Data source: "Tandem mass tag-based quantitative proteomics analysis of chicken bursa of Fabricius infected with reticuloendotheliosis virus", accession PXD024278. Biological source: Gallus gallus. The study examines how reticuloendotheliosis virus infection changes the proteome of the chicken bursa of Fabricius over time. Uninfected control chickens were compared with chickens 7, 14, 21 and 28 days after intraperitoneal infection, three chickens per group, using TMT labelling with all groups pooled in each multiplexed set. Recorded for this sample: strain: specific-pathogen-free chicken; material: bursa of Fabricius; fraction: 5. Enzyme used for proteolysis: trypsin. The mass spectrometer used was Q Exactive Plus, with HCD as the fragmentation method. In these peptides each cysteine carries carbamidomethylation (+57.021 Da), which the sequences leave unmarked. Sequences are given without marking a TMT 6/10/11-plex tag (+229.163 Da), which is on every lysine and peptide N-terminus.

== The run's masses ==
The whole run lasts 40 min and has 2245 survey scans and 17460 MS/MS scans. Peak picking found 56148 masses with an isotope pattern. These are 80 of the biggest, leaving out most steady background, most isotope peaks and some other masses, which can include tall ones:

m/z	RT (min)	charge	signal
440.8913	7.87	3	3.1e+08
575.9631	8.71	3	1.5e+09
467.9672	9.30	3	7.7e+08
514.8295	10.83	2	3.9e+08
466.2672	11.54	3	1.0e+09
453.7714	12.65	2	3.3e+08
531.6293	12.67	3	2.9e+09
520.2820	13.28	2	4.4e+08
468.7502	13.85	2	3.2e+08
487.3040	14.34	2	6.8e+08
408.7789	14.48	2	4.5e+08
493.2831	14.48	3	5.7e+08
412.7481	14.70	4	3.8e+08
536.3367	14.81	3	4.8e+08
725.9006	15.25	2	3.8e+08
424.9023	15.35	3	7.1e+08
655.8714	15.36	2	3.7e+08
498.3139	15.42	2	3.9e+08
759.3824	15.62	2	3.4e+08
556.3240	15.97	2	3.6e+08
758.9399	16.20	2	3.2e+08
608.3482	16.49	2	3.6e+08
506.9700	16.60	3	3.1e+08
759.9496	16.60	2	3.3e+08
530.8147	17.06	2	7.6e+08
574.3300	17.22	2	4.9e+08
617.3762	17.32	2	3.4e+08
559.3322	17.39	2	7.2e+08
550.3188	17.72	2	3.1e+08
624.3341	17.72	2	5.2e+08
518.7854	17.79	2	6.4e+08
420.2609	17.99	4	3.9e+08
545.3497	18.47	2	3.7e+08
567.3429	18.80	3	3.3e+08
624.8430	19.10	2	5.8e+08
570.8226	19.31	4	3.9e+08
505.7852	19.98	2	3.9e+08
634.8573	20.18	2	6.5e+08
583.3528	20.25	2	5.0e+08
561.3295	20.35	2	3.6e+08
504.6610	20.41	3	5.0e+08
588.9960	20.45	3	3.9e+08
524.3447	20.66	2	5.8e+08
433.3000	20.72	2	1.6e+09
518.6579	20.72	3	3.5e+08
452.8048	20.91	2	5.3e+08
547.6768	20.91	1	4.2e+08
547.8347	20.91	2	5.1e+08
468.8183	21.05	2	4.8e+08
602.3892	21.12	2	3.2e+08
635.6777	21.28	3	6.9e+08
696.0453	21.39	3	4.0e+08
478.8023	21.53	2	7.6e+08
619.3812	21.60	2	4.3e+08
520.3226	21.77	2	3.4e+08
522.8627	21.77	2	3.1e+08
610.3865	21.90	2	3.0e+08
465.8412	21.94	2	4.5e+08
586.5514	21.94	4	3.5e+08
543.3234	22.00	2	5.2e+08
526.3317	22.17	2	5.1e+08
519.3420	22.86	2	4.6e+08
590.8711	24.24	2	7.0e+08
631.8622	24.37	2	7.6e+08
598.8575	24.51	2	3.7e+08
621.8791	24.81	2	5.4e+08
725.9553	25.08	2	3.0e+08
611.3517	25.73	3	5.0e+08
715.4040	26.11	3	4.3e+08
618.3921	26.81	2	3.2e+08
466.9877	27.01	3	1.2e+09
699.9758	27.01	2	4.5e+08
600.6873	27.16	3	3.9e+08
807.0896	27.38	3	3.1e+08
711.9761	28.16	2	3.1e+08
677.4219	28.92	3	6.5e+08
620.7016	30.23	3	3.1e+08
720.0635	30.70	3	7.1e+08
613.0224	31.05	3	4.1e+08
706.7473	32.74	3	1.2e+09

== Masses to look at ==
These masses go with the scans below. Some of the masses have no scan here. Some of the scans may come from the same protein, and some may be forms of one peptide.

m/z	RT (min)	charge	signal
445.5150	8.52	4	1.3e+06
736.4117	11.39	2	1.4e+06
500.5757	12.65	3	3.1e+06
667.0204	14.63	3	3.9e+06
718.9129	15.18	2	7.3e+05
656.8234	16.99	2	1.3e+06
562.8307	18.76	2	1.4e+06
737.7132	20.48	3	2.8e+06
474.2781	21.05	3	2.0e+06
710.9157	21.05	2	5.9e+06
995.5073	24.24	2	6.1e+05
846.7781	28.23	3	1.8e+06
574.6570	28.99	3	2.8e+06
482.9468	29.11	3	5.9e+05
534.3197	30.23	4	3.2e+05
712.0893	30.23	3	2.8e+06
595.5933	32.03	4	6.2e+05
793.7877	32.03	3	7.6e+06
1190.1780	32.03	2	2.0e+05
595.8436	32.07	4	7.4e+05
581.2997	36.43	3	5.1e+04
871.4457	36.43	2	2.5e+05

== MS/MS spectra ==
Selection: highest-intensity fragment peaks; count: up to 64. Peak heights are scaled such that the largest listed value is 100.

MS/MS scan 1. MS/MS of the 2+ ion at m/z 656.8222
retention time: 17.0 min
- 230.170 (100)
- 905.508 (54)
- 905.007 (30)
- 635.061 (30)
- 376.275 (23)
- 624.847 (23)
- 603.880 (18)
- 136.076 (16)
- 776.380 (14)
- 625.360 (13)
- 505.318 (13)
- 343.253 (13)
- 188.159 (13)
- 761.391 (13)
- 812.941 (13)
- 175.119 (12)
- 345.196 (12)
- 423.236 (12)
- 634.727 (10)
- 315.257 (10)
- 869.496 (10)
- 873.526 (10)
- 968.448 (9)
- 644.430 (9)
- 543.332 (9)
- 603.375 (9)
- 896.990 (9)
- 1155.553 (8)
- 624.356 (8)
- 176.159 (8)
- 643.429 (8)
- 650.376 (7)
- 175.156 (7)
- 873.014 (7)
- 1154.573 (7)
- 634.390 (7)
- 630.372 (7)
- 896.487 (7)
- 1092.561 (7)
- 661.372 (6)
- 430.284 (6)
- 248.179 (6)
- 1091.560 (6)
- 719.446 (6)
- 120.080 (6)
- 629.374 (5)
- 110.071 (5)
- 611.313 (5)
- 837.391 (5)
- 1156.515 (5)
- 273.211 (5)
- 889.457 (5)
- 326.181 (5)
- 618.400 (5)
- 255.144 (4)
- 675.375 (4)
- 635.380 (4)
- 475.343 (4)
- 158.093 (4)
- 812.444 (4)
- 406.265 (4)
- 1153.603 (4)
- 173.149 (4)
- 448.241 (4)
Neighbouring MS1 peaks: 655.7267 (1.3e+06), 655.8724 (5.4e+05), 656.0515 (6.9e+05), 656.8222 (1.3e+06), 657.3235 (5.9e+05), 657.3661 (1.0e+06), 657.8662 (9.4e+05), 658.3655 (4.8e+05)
Fragment annotation: y1 +R at 175.119, y3 +FT at 423.236, y5 +TS at 611.313, y8 +MPE at 968.448, b1 +D at 345.196, y1-NH3 at 158.093, a2 at 448.241, imm(F) at 120.080, cleaved tag at 230.170
Leading candidate: DMPETSFTR (prob. 50%)
From: Afadin (AFDN, A0A8V0XL29), if the peptide is right

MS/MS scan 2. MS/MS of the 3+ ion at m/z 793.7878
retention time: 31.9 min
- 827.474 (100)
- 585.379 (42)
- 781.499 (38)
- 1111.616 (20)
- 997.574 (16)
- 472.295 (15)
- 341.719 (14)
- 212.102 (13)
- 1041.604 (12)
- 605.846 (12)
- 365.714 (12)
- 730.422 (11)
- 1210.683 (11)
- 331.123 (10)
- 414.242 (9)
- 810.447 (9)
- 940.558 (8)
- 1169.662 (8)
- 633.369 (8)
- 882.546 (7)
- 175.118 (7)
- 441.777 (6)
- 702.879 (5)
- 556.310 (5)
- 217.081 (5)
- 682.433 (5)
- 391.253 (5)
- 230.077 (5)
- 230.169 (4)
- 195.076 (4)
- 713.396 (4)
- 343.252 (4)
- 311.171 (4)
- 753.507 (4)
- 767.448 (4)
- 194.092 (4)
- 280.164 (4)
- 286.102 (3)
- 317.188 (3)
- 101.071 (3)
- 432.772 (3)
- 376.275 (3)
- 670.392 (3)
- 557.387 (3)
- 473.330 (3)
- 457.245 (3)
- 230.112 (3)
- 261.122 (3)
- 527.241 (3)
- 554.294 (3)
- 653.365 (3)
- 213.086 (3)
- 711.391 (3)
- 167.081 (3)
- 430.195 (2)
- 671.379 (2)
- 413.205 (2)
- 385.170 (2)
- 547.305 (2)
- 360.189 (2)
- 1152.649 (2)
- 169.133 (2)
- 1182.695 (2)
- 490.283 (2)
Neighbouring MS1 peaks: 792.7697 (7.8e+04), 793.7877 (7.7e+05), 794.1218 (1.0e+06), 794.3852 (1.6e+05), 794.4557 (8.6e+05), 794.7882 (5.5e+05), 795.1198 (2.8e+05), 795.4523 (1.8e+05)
Fragment annotation: y1 +R at 175.118, y5 at 633.369, y5 2+ at 317.188, y6 +P at 730.422, y6 2+ at 365.714, y7 +P at 827.474, y7 2+ at 414.242, y8 +I at 940.558, y9 +T at 1041.604, y10 +Q at 1169.662, b1 +I at 343.252, b2 +E at 472.295, b3 +L at 585.379, b4 +P at 682.433, b5 +V at 781.499, b6 +T at 882.546, b7 +D at 997.574, b8 +N at 1111.616, b9 +V at 1210.683, y6-NH3 at 713.396, y7-NH3 at 810.447, a3 at 557.387, a5 at 753.507, a9 at 1182.695, int(QT-H2O) at 212.102, int(TD) at 217.081, int(DN) at 230.077, int(QT) at 230.112, int(PY) at 261.122, int(TDN) at 331.123, int(PYV) at 360.189, int(VTDN) at 430.195, int(PPYV) at 457.245, int(PVTDN) at 527.241, int(PPPYV) at 554.294, int(PPYVV) at 556.310, int(PPPYVV) at 653.365, imm(Q) at 101.071, cleaved tag at 230.169
Leading candidate: IELPVTDNVQTIPPPYVVR (prob. 99%)
From: BRISC and BRCA1 A complex member 1 (BABAM1, A0A8V1AH74)

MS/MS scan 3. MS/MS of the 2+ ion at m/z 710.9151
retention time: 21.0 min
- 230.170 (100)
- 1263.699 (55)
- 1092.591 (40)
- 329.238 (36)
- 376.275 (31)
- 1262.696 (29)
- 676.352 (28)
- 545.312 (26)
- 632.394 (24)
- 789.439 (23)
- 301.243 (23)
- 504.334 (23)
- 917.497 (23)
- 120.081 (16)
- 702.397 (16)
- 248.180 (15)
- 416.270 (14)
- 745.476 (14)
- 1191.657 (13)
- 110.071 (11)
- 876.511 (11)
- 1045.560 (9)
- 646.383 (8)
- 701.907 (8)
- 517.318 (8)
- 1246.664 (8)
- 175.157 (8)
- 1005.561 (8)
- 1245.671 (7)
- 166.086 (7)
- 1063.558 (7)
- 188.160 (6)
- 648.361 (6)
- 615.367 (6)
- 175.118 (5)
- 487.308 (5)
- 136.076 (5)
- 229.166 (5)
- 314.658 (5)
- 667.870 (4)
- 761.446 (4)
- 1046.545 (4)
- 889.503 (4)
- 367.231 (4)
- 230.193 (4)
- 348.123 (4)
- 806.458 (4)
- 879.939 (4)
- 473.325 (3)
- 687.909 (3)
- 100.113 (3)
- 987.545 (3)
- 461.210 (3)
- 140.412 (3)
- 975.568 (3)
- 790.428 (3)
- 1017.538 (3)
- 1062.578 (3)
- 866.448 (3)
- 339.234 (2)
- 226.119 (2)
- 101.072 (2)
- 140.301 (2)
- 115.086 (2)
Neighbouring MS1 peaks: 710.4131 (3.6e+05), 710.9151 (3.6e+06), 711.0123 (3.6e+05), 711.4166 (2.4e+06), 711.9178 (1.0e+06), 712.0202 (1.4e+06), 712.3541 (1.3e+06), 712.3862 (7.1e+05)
Fragment annotation: y1 +K at 376.275, y2 +Q at 504.334, y3 +Q at 632.394, y4 +L at 745.476, y5 +M at 876.511, y6 +E at 1005.561, y7 +S at 1092.591, b1 +V at 329.238, b2 +S at 416.270, b3 +E at 545.312, b4 +M at 676.352, b5 +L at 789.439, b6 +Q at 917.497, b7 +Q at 1045.560, y2-NH3 at 487.308, y3-NH3 at 615.367, y6-H2O at 987.545, a1 at 301.243, a3 at 517.318, a4 at 648.361, a5 at 761.446, a6 at 889.503, precursor-H2O 2+ at 701.907, precursor-NH3 2+ at 702.397, int(SEM) at 348.123, imm(Q) at 101.072, cleaved tag at 230.170
Leading candidate: VSEMLQQK (prob. 99%)
From: CDK5 regulatory subunit associated protein 3 (CDK5RAP3, A0A8V0ZNV5)

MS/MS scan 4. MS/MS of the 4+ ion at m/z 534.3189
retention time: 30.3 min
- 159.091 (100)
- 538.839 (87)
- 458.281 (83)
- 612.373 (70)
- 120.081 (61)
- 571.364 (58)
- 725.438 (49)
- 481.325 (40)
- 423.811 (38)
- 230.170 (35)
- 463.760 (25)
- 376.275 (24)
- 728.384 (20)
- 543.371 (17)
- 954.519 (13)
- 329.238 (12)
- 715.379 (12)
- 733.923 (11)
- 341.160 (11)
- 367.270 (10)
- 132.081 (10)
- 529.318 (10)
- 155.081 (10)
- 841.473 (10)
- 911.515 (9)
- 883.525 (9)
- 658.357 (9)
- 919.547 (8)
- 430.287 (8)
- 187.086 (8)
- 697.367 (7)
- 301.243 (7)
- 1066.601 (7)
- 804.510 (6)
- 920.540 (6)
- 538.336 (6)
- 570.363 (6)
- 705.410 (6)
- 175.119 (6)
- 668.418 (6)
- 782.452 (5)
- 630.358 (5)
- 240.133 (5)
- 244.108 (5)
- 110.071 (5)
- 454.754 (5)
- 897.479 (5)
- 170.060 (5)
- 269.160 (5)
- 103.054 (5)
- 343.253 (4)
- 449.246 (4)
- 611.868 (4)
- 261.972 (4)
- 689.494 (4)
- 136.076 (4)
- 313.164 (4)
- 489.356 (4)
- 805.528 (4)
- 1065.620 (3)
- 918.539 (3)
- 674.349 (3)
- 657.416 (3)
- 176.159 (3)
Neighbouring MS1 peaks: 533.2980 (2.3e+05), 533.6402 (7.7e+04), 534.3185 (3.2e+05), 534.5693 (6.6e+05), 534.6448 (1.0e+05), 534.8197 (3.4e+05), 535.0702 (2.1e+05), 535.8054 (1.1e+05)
Fragment annotation: y1 +K at 376.275, y2 2+ +K at 367.270, y3 2+ +I at 423.811, y4 2+ +D at 481.325, y5 2+ +N(+0.98) at 538.839, y6 2+ +F at 612.373, y7 2+ +W at 705.410, y8 2+ +G at 733.923, y9 2+ +P at 782.452, b1 +V at 329.238, b2 +E at 458.281, b3 +I at 571.364, b4 +P at 668.418, b5 +G at 725.438, b6 +W at 911.515, a1 at 301.243, a2 at 430.287, a3 at 543.371, a6 at 883.525, int(PG) at 155.081, int(GW) at 244.108, int(PGW) at 341.160, imm(F) at 120.081, imm(W) at 159.091, cleaved tag at 230.170
Leading candidate: VEIPGWFN(+0.98)DIKK (prob. 99%)
From: T cell immunoglobulin and mucin domain containing 4 (TIMD4, A0A8V0Z0T6)

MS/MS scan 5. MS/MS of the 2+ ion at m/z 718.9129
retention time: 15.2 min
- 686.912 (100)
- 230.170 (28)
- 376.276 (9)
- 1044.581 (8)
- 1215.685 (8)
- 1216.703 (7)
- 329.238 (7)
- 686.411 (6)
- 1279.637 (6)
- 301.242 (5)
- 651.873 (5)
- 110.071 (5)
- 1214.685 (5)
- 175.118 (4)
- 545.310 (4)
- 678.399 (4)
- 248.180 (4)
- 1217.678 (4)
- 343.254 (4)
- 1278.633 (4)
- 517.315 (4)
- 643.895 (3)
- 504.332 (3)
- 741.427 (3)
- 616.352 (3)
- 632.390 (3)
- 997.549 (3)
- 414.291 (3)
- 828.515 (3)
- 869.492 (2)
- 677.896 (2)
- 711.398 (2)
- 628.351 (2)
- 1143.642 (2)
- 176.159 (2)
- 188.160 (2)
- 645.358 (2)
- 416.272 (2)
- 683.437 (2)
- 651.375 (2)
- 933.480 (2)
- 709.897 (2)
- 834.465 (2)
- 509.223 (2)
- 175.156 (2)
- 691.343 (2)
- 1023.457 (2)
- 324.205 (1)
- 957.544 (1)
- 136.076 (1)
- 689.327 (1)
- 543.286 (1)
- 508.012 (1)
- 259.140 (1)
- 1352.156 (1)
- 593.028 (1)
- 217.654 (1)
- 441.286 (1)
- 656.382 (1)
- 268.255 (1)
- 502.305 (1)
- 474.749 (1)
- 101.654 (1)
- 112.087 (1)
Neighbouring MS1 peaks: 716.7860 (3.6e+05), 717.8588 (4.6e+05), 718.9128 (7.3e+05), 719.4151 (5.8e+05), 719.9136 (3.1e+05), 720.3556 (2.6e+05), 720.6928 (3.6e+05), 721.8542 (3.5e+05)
Against scan 3, this peptide measures about 16.00 Da heavier. The peaks in common include that scan's b1, b2, b3, y1, y2 and y3. Shifted by that mass: that scan's b6 to 933.480.
Fragment annotation: y1 +K at 376.276, y2 +Q at 504.332, y3 +Q at 632.390, b1 +V at 329.238, b2 +S at 416.272, b3 +E at 545.310, b6 +M(+15.99)LQ at 933.480, y5-CH4SO at 828.515, y7-CH4SO at 1044.581, b4-CH4SO at 628.351, b5-CH4SO at 741.427, b6-CH4SO at 869.492, b7-CH4SO at 997.549, a1 at 301.242, a3 at 517.315, precursor-CH4SO 2+ at 686.912, precursor-H2O 2+ at 709.897, cleaved tag at 230.170
Leading candidate: VSEM(+15.99)LQQK (prob. 90%)
From: CDK5 regulatory subunit associated protein 3 (CDK5RAP3, A0A8V0ZNV5)

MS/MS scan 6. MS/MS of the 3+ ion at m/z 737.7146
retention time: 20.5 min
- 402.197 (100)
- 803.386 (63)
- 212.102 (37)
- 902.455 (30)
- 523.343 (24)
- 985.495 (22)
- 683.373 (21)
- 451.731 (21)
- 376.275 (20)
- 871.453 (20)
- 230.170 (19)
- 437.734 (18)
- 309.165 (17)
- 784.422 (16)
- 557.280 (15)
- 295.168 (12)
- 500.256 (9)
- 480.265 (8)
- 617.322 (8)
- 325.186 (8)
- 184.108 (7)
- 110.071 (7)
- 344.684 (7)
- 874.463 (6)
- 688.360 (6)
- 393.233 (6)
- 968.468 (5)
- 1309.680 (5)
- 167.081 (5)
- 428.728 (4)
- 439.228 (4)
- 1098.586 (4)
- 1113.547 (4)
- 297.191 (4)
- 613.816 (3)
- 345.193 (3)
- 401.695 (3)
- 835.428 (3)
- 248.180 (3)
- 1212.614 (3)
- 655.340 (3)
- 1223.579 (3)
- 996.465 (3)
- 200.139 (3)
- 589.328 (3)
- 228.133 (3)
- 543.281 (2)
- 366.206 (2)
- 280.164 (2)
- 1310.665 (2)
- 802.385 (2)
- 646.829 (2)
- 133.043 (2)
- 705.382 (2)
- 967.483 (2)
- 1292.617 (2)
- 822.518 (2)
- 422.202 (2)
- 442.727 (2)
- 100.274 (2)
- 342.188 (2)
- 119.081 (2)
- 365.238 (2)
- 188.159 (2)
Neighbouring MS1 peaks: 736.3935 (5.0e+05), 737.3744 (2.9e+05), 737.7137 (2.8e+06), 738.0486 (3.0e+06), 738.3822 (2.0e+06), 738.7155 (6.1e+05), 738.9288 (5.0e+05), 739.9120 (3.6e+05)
Fragment annotation: y1 +K at 376.275, y2 +F at 523.343, y3 +C at 683.373, y3 2+ at 342.188, y4 +T at 784.422, y5 +S at 871.453, y6 +N at 985.495, y7 +I at 1098.586, y8 +N at 1212.614, y9 +P at 1309.680, y9 2+ at 655.340, b1 +Y at 393.233, b2 +S at 480.265, b3 +H at 617.322, b3 2+ at 309.165, b4 +A at 688.360, b4 2+ at 344.684, b5 +D at 803.386, b5 2+ at 402.197, b6 +V at 902.455, b6 2+ at 451.731, b7 2+ +P at 500.256, b8 +N at 1113.547, b8 2+ at 557.280, b9 2+ +I at 613.816, y6-H2O at 967.483, y6-NH3 at 968.468, y9-NH3 2+ at 646.829, b6-H2O 2+ at 442.727, a1 at 365.238, a3 at 589.328, a6 at 874.463, int(PN-CO) at 184.108, int(NI-CO) at 200.139, int(PN) at 212.102, int(NI) at 228.133, int(PNI) at 325.186, int(PNIN) at 439.228, imm(H) at 110.071, imm(C(cam)) at 133.043, cleaved tag at 230.170
Leading candidate: YSHADVPNINSTCFK (prob. 99%)
From: Afadin (AFDN, A0A8V0XL29)

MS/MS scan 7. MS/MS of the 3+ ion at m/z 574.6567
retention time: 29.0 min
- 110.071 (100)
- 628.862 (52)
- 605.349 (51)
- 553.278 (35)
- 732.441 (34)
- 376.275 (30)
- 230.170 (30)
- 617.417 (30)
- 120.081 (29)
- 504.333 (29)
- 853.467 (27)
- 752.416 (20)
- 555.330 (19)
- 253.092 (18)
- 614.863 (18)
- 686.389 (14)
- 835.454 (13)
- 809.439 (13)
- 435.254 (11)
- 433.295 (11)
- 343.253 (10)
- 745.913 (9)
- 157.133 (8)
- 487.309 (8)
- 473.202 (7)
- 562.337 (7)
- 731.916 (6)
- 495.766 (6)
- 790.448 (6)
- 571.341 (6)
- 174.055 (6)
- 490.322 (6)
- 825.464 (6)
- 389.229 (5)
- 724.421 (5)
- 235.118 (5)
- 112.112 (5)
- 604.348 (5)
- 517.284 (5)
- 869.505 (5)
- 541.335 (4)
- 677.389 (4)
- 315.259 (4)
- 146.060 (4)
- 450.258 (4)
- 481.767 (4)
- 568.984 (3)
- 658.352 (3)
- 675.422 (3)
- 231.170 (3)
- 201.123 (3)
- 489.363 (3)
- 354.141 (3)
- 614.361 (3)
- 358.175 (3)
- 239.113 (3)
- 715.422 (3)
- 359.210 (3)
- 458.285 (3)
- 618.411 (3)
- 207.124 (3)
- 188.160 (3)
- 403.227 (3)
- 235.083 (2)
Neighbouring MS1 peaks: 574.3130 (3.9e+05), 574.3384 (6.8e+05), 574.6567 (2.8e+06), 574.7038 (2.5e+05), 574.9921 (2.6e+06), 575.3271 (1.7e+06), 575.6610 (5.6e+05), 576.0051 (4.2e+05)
Fragment annotation: y1 +K at 376.275, y2 +Q at 504.333, y3 +L at 617.417, y4 +D at 732.441, y5 +H at 869.505, y5 2+ at 435.254, b1 +L at 343.253, b2 +F at 490.322, b3 +D at 605.349, b4 +F at 752.416, b5 +T at 853.467, b6 2+ +H at 495.766, b7 2+ +D at 553.278, y2-NH3 at 487.309, y4-NH3 at 715.422, b5-H2O at 835.454, a1 at 315.259, a4 at 724.421, a5 at 825.464, precursor-NH3 3+ at 568.984, int(TH) at 239.113, int(HD) at 253.092, int(THD) at 354.141, imm(H) at 110.071, imm(F) at 120.081, cleaved tag at 230.170
Leading candidate: LFDFTHDLQK (prob. 99%)
From: UTP6, small subunit processome component (UTP6, A0A8V1AL12)

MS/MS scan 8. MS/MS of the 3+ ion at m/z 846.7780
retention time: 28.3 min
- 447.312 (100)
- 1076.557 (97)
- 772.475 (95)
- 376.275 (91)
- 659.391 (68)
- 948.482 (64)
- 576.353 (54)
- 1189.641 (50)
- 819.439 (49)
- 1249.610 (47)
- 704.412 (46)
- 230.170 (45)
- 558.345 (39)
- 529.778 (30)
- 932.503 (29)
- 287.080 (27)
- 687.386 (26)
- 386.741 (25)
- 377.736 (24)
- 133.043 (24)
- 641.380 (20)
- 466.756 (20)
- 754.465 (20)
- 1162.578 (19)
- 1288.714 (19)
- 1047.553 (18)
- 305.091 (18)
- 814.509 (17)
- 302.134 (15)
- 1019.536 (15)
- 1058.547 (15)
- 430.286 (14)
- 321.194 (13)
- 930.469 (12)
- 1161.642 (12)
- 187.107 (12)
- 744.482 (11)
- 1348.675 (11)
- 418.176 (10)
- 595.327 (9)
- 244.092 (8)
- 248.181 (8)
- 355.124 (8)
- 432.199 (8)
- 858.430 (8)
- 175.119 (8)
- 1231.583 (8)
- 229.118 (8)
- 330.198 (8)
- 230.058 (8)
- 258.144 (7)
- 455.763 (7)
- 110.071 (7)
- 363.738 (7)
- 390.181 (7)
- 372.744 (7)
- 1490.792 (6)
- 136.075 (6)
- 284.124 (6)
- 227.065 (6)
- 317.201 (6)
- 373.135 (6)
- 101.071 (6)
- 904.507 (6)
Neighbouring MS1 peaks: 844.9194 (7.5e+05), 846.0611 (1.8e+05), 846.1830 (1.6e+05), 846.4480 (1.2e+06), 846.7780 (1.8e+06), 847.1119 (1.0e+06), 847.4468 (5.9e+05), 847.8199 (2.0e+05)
Fragment annotation: y1 +K at 376.275, y2 +A at 447.312, y3 +E at 576.353, y4 +Q at 704.412, y5 +D at 819.439, y6 +E at 948.482, y7 +V at 1047.553, y8 +D at 1162.578, y9 +S at 1249.610, y10 +V at 1348.675, b1 +S at 317.201, b2 +I at 430.286, b3 +Q at 558.345, b4 +T at 659.391, b5 +I at 772.475, b6 +C at 932.503, b7 +S at 1019.536, b8 +G at 1076.557, b9 +L at 1189.641, b10 +V at 1288.714, y4-NH3 at 687.386, y6-H2O at 930.469, b4-H2O at 641.380, b5-H2O at 754.465, b8-H2O at 1058.547, a5 at 744.482, a6 at 904.507, a9 at 1161.642, int(VS) at 187.107, int(VE) at 229.118, int(DQ) at 244.092, int(SGL) at 258.144, int(VSD-H2O) at 284.124, int(CSG-H2O) at 287.080, int(VSD) at 302.134, int(CSG) at 305.091, int(EDQ-H2O) at 355.124, int(EDQ) at 373.135, int(ICSG) at 418.176, imm(Q) at 101.071, imm(C(cam)) at 133.043, cleaved tag at 230.170
Leading candidate: SIQTICSGLVSDVEDQEAK with an M+1 precursor (prob. 99%)
From: Round spermatid basic protein 1 like (RSBN1L, A0A8V0Y5U2)

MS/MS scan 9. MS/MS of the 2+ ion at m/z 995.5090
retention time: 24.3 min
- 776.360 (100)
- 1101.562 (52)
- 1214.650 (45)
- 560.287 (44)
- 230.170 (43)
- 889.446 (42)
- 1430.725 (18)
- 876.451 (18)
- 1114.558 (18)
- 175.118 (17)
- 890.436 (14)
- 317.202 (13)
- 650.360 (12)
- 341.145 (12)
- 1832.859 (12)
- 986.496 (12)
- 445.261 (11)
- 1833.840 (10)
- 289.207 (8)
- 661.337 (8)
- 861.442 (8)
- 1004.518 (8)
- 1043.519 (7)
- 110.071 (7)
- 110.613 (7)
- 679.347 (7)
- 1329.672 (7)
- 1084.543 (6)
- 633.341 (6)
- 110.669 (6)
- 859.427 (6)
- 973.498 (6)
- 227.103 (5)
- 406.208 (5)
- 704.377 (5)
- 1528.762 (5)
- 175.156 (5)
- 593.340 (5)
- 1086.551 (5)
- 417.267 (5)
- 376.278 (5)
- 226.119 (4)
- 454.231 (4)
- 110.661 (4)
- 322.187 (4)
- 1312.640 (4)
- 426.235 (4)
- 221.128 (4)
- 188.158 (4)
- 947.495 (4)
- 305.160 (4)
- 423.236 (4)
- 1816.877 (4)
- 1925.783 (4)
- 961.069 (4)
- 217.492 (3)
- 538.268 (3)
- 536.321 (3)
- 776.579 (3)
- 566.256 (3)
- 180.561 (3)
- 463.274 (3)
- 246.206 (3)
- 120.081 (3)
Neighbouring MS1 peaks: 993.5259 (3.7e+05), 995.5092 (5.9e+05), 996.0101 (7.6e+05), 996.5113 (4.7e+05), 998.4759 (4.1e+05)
Fragment annotation: y1 +R at 175.118, y2 +F at 322.187, y3 +T at 423.236, y4 +L at 536.321, y5 +N at 650.360, y7 +PE at 876.451, y8 +A at 947.495, y9 +G at 1004.518, y10 +P at 1101.562, y11 +L at 1214.650, y12 +D at 1329.672, y13 +T at 1430.725, b1 +S at 317.202, b2 +Q at 445.261, b3 +D at 560.287, b4 +T at 661.337, b5 +D at 776.360, b6 +L at 889.446, b7 +P at 986.496, b8 +G at 1043.519, b9 +A at 1114.558, y2-NH3 at 305.160, y3-NH3 at 406.208, y5-NH3 at 633.341, y7-NH3 at 859.427, y10-NH3 at 1084.543, y12-NH3 at 1312.640, a1 at 289.207, a2 at 417.267, int(PGA) at 226.119, int(PE) at 227.103, int(PEN) at 341.145, int(PENL) at 454.231, int(PGAPEN) at 566.256, imm(F) at 120.081, cleaved tag at 230.170
Leading candidate: SQDTDLPGAPENLTFR (prob. 99%)
From: Afadin (AFDN, A0A8V0XL29)

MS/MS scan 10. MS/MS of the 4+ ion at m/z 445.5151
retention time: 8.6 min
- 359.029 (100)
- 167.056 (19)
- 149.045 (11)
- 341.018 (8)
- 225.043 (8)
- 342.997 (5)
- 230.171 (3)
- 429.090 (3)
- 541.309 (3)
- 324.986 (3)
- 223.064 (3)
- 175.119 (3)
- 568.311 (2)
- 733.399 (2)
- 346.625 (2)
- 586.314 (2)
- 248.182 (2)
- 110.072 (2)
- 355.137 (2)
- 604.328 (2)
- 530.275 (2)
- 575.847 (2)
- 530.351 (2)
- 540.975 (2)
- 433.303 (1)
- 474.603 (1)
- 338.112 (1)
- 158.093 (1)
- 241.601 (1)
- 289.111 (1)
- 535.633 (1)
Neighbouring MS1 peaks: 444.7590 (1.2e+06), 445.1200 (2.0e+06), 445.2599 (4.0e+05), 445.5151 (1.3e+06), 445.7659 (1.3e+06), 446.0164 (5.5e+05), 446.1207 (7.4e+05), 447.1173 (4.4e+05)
Fragment annotation: y2 +GK at 433.303, y3 +P at 530.351, y9 2+ at 575.847, b8-NH3 2+ at 568.311, cleaved tag at 230.171
Leading candidate: ENRPQAARPPGK (prob. 90%)
From: 3'-5' exoribonuclease 1 (ERI1, A0A8V0XCA0)

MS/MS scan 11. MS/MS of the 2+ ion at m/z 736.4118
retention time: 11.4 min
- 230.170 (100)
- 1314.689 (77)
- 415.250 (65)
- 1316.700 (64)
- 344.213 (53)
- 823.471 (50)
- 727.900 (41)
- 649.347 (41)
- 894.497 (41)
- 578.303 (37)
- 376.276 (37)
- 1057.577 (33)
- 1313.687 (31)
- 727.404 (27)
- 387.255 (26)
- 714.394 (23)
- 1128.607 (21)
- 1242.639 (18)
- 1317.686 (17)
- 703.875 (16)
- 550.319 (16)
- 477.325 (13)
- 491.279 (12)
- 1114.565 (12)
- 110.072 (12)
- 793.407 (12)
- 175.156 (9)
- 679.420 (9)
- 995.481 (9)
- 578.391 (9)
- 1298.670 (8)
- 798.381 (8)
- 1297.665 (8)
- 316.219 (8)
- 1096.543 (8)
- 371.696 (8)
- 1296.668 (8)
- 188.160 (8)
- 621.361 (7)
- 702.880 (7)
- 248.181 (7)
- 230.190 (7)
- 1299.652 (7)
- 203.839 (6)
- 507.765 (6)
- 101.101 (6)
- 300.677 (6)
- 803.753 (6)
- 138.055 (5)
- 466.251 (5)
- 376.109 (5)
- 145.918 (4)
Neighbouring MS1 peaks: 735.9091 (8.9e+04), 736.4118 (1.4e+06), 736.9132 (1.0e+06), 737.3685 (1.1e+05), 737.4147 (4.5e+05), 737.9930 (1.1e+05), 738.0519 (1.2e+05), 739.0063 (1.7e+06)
Fragment annotation: y1 +K at 376.276, y2 +T at 477.325, y4 +TT at 679.420, y6 +SG at 823.471, y7 +A at 894.497, y8 +Y at 1057.577, y9 +A at 1128.607, b1 +N at 344.213, b2 +A at 415.250, b3 +Y at 578.303, b4 +A at 649.347, b6 +SG at 793.407, b8 +TT at 995.481, b9 +T at 1096.543, a1 at 316.219, a2 at 387.255, a3 at 550.319, precursor-H2O 2+ at 727.404, precursor-NH3 2+ at 727.900, cleaved tag at 230.170
Leading candidate: NAYASGTTTK (prob. 99%)
From: Afadin (AFDN, A0A8V0XL29)

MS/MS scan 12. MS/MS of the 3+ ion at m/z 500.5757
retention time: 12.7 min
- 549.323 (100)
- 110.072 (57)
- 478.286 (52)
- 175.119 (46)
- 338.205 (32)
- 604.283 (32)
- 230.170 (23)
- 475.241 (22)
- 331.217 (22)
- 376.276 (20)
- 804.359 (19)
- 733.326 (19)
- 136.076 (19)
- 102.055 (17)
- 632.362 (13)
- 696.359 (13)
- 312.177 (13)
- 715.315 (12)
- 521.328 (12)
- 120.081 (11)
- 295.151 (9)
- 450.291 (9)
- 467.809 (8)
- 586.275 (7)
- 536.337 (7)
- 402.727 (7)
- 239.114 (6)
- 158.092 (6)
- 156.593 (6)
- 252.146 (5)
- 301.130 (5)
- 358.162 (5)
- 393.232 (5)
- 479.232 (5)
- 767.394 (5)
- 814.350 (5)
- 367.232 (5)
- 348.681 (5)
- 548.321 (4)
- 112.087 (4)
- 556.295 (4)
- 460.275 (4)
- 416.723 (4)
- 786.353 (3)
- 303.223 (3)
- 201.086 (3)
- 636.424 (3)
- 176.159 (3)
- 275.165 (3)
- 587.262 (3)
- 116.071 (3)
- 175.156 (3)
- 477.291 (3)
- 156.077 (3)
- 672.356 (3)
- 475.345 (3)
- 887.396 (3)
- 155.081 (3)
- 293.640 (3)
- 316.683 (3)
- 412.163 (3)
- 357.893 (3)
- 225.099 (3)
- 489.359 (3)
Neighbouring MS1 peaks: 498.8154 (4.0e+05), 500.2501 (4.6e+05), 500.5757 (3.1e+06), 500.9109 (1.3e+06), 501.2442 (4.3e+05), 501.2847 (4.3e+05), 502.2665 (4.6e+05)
Fragment annotation: y1 +R at 175.119, y2 +H at 312.177, y2 2+ at 156.593, y3 +Y at 475.241, y4 +E at 604.283, y5 +E at 733.326, y6 +A at 804.359, b1 +T at 331.217, b2 +F at 478.286, b3 +A at 549.323, b4 +M(+15.99) at 696.359, b5 +A at 767.394, y1-NH3 at 158.092, y2-NH3 at 295.151, y4-H2O at 586.275, y4-NH3 at 587.262, y4-H2O 2+ at 293.640, y5-H2O at 715.315, y5-H2O 2+ at 358.162, y6-H2O at 786.353, y7-CH4SO at 887.396, b2-H2O at 460.275, b4-CH4SO at 632.362, a1 at 303.223, a2 at 450.291, a3 at 521.328, int(AE) at 201.086, int(YH) at 301.130, imm(E) at 102.055, imm(H) at 110.072, imm(R-NH3) at 112.087, imm(F) at 120.081, imm(Y) at 136.076, cleaved tag at 230.170
Leading candidate: TFAM(+15.99)AEEYHR (prob. 99%)
From: Nuclear pore complex protein Nup93 (NUP93, A0A8V1A4I4)

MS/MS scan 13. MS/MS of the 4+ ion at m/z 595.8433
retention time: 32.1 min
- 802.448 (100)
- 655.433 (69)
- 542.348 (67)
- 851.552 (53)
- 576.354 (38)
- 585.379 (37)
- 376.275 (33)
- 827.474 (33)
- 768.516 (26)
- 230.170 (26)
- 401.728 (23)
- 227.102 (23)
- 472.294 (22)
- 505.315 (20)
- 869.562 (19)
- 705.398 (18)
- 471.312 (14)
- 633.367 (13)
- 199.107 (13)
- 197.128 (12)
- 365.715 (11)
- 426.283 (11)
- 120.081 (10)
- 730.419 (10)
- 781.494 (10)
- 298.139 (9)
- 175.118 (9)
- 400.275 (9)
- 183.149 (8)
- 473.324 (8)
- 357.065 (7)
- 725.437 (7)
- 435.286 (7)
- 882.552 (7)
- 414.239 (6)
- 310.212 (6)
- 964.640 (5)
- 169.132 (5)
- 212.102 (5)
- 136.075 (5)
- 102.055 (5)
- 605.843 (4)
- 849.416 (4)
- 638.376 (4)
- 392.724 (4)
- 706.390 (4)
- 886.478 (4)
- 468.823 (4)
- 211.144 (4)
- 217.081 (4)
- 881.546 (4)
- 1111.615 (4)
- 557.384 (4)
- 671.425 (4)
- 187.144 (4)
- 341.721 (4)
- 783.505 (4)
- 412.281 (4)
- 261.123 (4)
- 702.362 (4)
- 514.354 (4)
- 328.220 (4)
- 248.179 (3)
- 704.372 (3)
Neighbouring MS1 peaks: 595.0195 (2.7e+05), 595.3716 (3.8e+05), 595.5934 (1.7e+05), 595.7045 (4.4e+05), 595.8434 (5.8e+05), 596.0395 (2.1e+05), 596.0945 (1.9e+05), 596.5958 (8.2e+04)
Fragment annotation: y1 +R at 175.118, y5 at 633.367, y6 +P at 730.419, y6 2+ at 365.715, y7 +P at 827.474, y7 2+ at 414.239, b2 +IE at 472.294, b3 +L at 585.379, b5 +PV at 781.494, b6 +T at 882.552, b8 +DN at 1111.615, a3 at 557.384, imm(E) at 102.055, imm(Y) at 136.075, cleaved tag at 230.170
Leading candidate: IELPVTDNVQTIPPPYVVR with an M+1 precursor (prob. 99%)
From: BRISC and BRCA1 A complex member 1 (BABAM1, A0A8V1AH74)

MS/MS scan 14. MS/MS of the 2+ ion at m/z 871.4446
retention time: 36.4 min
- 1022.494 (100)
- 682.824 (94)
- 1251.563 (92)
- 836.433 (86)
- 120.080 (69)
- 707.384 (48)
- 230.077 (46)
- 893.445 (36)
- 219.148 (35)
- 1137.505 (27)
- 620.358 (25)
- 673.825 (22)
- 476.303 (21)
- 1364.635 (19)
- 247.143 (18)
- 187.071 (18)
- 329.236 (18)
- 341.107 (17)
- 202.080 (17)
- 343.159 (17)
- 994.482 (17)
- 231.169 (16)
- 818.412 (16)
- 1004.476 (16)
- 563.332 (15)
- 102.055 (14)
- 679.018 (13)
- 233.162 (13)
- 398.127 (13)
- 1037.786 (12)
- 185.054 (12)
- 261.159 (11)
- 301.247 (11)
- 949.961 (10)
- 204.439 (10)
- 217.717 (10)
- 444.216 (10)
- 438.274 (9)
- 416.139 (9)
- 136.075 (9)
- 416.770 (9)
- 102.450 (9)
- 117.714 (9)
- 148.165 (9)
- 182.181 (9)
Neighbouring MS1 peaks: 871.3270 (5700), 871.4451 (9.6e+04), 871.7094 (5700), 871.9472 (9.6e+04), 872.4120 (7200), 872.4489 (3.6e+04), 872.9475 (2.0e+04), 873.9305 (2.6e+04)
Fragment annotation: y2 +VL at 231.169, b1 +V at 329.236, b2 +F at 476.303, b3 +S at 563.332, b4 +G at 620.358, b5 +S at 707.384, b6 +E at 836.433, b7 +G at 893.445, b8 +E at 1022.494, b9 +N(+0.98) at 1137.505, b10 +N at 1251.563, b11 +L at 1364.635, b6-H2O at 818.412, b8-H2O at 1004.476, a1 at 301.247, int(EG) at 187.071, int(N(+0.98)N-CO) at 202.080, int(FV-CO) at 219.148, int(N(+0.98)N) at 230.077, int(LF-CO) at 233.162, int(FV) at 247.143, int(LF) at 261.159, int(N(+0.98)NL) at 343.159, int(GEN(+0.98)N) at 416.139, imm(E) at 102.055, imm(F) at 120.080
Leading candidate: VFSGSEGEN(+0.98)NLFVL (prob. 90%); alternatively VFSGSEGENN(+0.98)LFVL (prob. 10%)
The fragments leave the site open.
From: T cell immunoglobulin and mucin domain containing 4 (TIMD4, A0A8V0Z0T6)

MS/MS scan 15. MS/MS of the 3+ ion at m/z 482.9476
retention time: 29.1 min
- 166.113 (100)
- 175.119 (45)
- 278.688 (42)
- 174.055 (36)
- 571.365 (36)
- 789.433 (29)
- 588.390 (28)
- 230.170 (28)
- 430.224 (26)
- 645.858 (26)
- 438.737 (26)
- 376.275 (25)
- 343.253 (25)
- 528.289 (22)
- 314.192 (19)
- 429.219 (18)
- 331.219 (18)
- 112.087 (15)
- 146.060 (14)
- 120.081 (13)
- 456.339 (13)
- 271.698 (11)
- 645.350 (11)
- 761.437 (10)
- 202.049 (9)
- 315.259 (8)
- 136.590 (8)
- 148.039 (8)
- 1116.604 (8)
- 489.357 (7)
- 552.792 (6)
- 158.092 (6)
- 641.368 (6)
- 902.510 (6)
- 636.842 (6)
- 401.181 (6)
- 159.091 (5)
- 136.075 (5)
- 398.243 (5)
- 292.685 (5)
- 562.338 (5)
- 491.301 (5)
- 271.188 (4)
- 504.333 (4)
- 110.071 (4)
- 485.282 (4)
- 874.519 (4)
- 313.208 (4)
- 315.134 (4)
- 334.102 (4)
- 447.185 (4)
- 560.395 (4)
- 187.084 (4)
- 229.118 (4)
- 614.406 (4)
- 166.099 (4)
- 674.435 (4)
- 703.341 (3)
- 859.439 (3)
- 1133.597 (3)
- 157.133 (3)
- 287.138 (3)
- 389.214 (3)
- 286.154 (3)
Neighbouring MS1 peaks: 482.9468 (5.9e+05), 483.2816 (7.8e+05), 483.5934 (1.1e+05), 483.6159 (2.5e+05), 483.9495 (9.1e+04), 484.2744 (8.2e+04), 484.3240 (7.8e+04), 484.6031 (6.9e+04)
Fragment annotation: y1 +R at 175.119, y2 +R at 331.219, y2 2+ at 166.113, y6 2+ at 438.737, y8 2+ +LD at 552.792, b1 +L at 343.253, b2 +L at 456.339, b3 +D at 571.365, b4 +W(+31.99) at 789.433, b5 +L at 902.510, b7 +VD at 1116.604, y1-NH3 at 158.092, y2-H2O at 313.208, y2-NH3 at 314.192, y3-NH3 at 429.219, y4-NH3 at 528.289, y5-NH3 at 641.368, y6-NH3 at 859.439, y6-NH3 2+ at 430.224, a1 at 315.259, a4 at 761.437, a5 at 874.519, int(LD) at 229.118, int(DW(+31.99)) at 334.102, int(LDW(+31.99)) at 447.185, imm(R-NH3) at 112.087, imm(W) at 159.091, cleaved tag at 230.170
Leading candidate: LLDW(+31.99)LVDRR (prob. 90%)
From: CDK5 regulatory subunit associated protein 3 (CDK5RAP3, A0A8V0ZNV5)

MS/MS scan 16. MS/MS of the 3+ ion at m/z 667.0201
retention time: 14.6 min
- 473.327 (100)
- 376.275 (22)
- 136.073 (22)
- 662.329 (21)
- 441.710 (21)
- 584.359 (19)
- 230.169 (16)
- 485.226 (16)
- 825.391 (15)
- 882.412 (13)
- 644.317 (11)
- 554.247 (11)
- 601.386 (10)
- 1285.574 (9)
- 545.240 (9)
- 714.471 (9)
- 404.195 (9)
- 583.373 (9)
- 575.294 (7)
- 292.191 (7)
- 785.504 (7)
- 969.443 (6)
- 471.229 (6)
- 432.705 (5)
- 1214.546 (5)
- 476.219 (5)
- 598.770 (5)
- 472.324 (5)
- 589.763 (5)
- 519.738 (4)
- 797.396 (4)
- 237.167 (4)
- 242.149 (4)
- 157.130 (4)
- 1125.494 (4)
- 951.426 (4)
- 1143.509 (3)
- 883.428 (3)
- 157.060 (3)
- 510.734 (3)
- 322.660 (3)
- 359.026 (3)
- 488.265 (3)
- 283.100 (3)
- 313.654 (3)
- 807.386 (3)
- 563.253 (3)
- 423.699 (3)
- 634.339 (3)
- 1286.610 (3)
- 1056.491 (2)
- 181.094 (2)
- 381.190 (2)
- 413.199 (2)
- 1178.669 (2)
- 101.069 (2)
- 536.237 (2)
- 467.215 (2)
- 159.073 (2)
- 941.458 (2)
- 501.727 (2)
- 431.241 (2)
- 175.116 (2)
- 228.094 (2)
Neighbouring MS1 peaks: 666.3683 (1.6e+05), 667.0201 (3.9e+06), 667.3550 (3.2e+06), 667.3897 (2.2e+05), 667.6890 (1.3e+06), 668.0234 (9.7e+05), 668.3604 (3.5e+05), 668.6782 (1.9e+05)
Fragment annotation: y1 +K at 376.275, y2 +P at 473.327, y2 2+ at 237.167, y3 +Q at 601.386, y4 +I at 714.471, y5 +A at 785.504, b3 +GGS at 431.241, b4 +G at 488.265, b5 +S at 575.294, b6 +S at 662.329, b7 +Y at 825.391, b8 +G at 882.412, b9 +S at 969.443, b11 +SS at 1143.509, b12 +A at 1214.546, b13 +A at 1285.574, y3-H2O at 583.373, y3-NH3 at 584.359, b6-H2O at 644.317, b7-H2O at 807.386, b9-H2O at 951.426, b11-H2O at 1125.494, a7 at 797.396, int(IQ) at 242.149, imm(Q) at 101.069, imm(Y) at 136.073, cleaved tag at 230.169
Leading candidate: GGSGSSYGSSSAAIQPK (prob. 99%)
From: WAS/WASL interacting protein family member 2 (WIPF2, A0A1D5PJQ6)

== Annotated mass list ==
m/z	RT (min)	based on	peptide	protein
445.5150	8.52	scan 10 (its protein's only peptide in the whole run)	ENRPQAARPPGK	ERI1 (rests on one peptide)
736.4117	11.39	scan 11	NAYASGTTTK	AFDN
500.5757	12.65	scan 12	TFAM(+15.99)AEEYHR	NUP93
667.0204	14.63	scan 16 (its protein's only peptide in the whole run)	GGSGSSYGSSSAAIQPK	WIPF2 (rests on one peptide)
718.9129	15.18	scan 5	VSEM(+15.99)LQQK	CDK5RAP3
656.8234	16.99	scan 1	DMPETSFTR (only a guess)	AFDN, if the peptide is right
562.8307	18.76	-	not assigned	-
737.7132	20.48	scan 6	YSHADVPNINSTCFK	AFDN
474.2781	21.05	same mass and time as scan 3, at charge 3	VSEMLQQK	CDK5RAP3
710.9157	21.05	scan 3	VSEMLQQK	CDK5RAP3
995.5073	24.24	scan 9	SQDTDLPGAPENLTFR	AFDN
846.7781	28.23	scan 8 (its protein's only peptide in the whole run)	SIQTICSGLVSDVEDQEAK with an M+1 precursor	RSBN1L (rests on one peptide)
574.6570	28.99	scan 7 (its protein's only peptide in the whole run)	LFDFTHDLQK	UTP6 (rests on one peptide)
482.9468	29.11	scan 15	LLDW(+31.99)LVDRR	CDK5RAP3
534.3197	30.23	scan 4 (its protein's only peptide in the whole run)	VEIPGWFN(+0.98)DIKK	TIMD4 (rests on one peptide)
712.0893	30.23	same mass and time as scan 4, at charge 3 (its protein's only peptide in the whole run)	VEIPGWFN(+0.98)DIKK	TIMD4 (rests on one peptide)
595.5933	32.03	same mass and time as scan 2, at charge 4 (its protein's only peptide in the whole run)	IELPVTDNVQTIPPPYVVR	BABAM1 (rests on one peptide)
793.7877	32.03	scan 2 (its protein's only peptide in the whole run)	IELPVTDNVQTIPPPYVVR	BABAM1 (rests on one peptide)
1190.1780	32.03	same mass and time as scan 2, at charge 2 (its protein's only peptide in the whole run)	IELPVTDNVQTIPPPYVVR	BABAM1 (rests on one peptide)
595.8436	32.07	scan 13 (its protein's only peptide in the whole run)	IELPVTDNVQTIPPPYVVR with an M+1 precursor	BABAM1 (rests on one peptide)
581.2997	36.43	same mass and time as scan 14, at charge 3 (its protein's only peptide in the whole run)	VFSGSEGEN(+0.98)NLFVL (site uncertain)	TIMD4 (rests on one peptide)
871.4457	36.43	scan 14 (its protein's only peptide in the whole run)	VFSGSEGEN(+0.98)NLFVL (site uncertain)	TIMD4 (rests on one peptide)

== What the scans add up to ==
- Scans 3, 5 and 15: 2 peptides of CDK5 regulatory subunit associated protein 3 (CDK5RAP3, A0A8V0ZNV5). These scans cover residues 145-153 and 563-570 of its 636 residues.
- Scans 4 and 14: 2 peptides of T cell immunoglobulin and mucin domain containing 4 (TIMD4, A0A8V0Z0T6). These scans cover residues 178-189 and 664-677 of its 677 residues.
- Scans 6, 9 and 11: 3 peptides of Afadin (AFDN, A0A8V0XL29). These scans cover residues 845-859, 1174-1183 and 1844-1859 of its 1891 residues. Scan 1 may belong here too.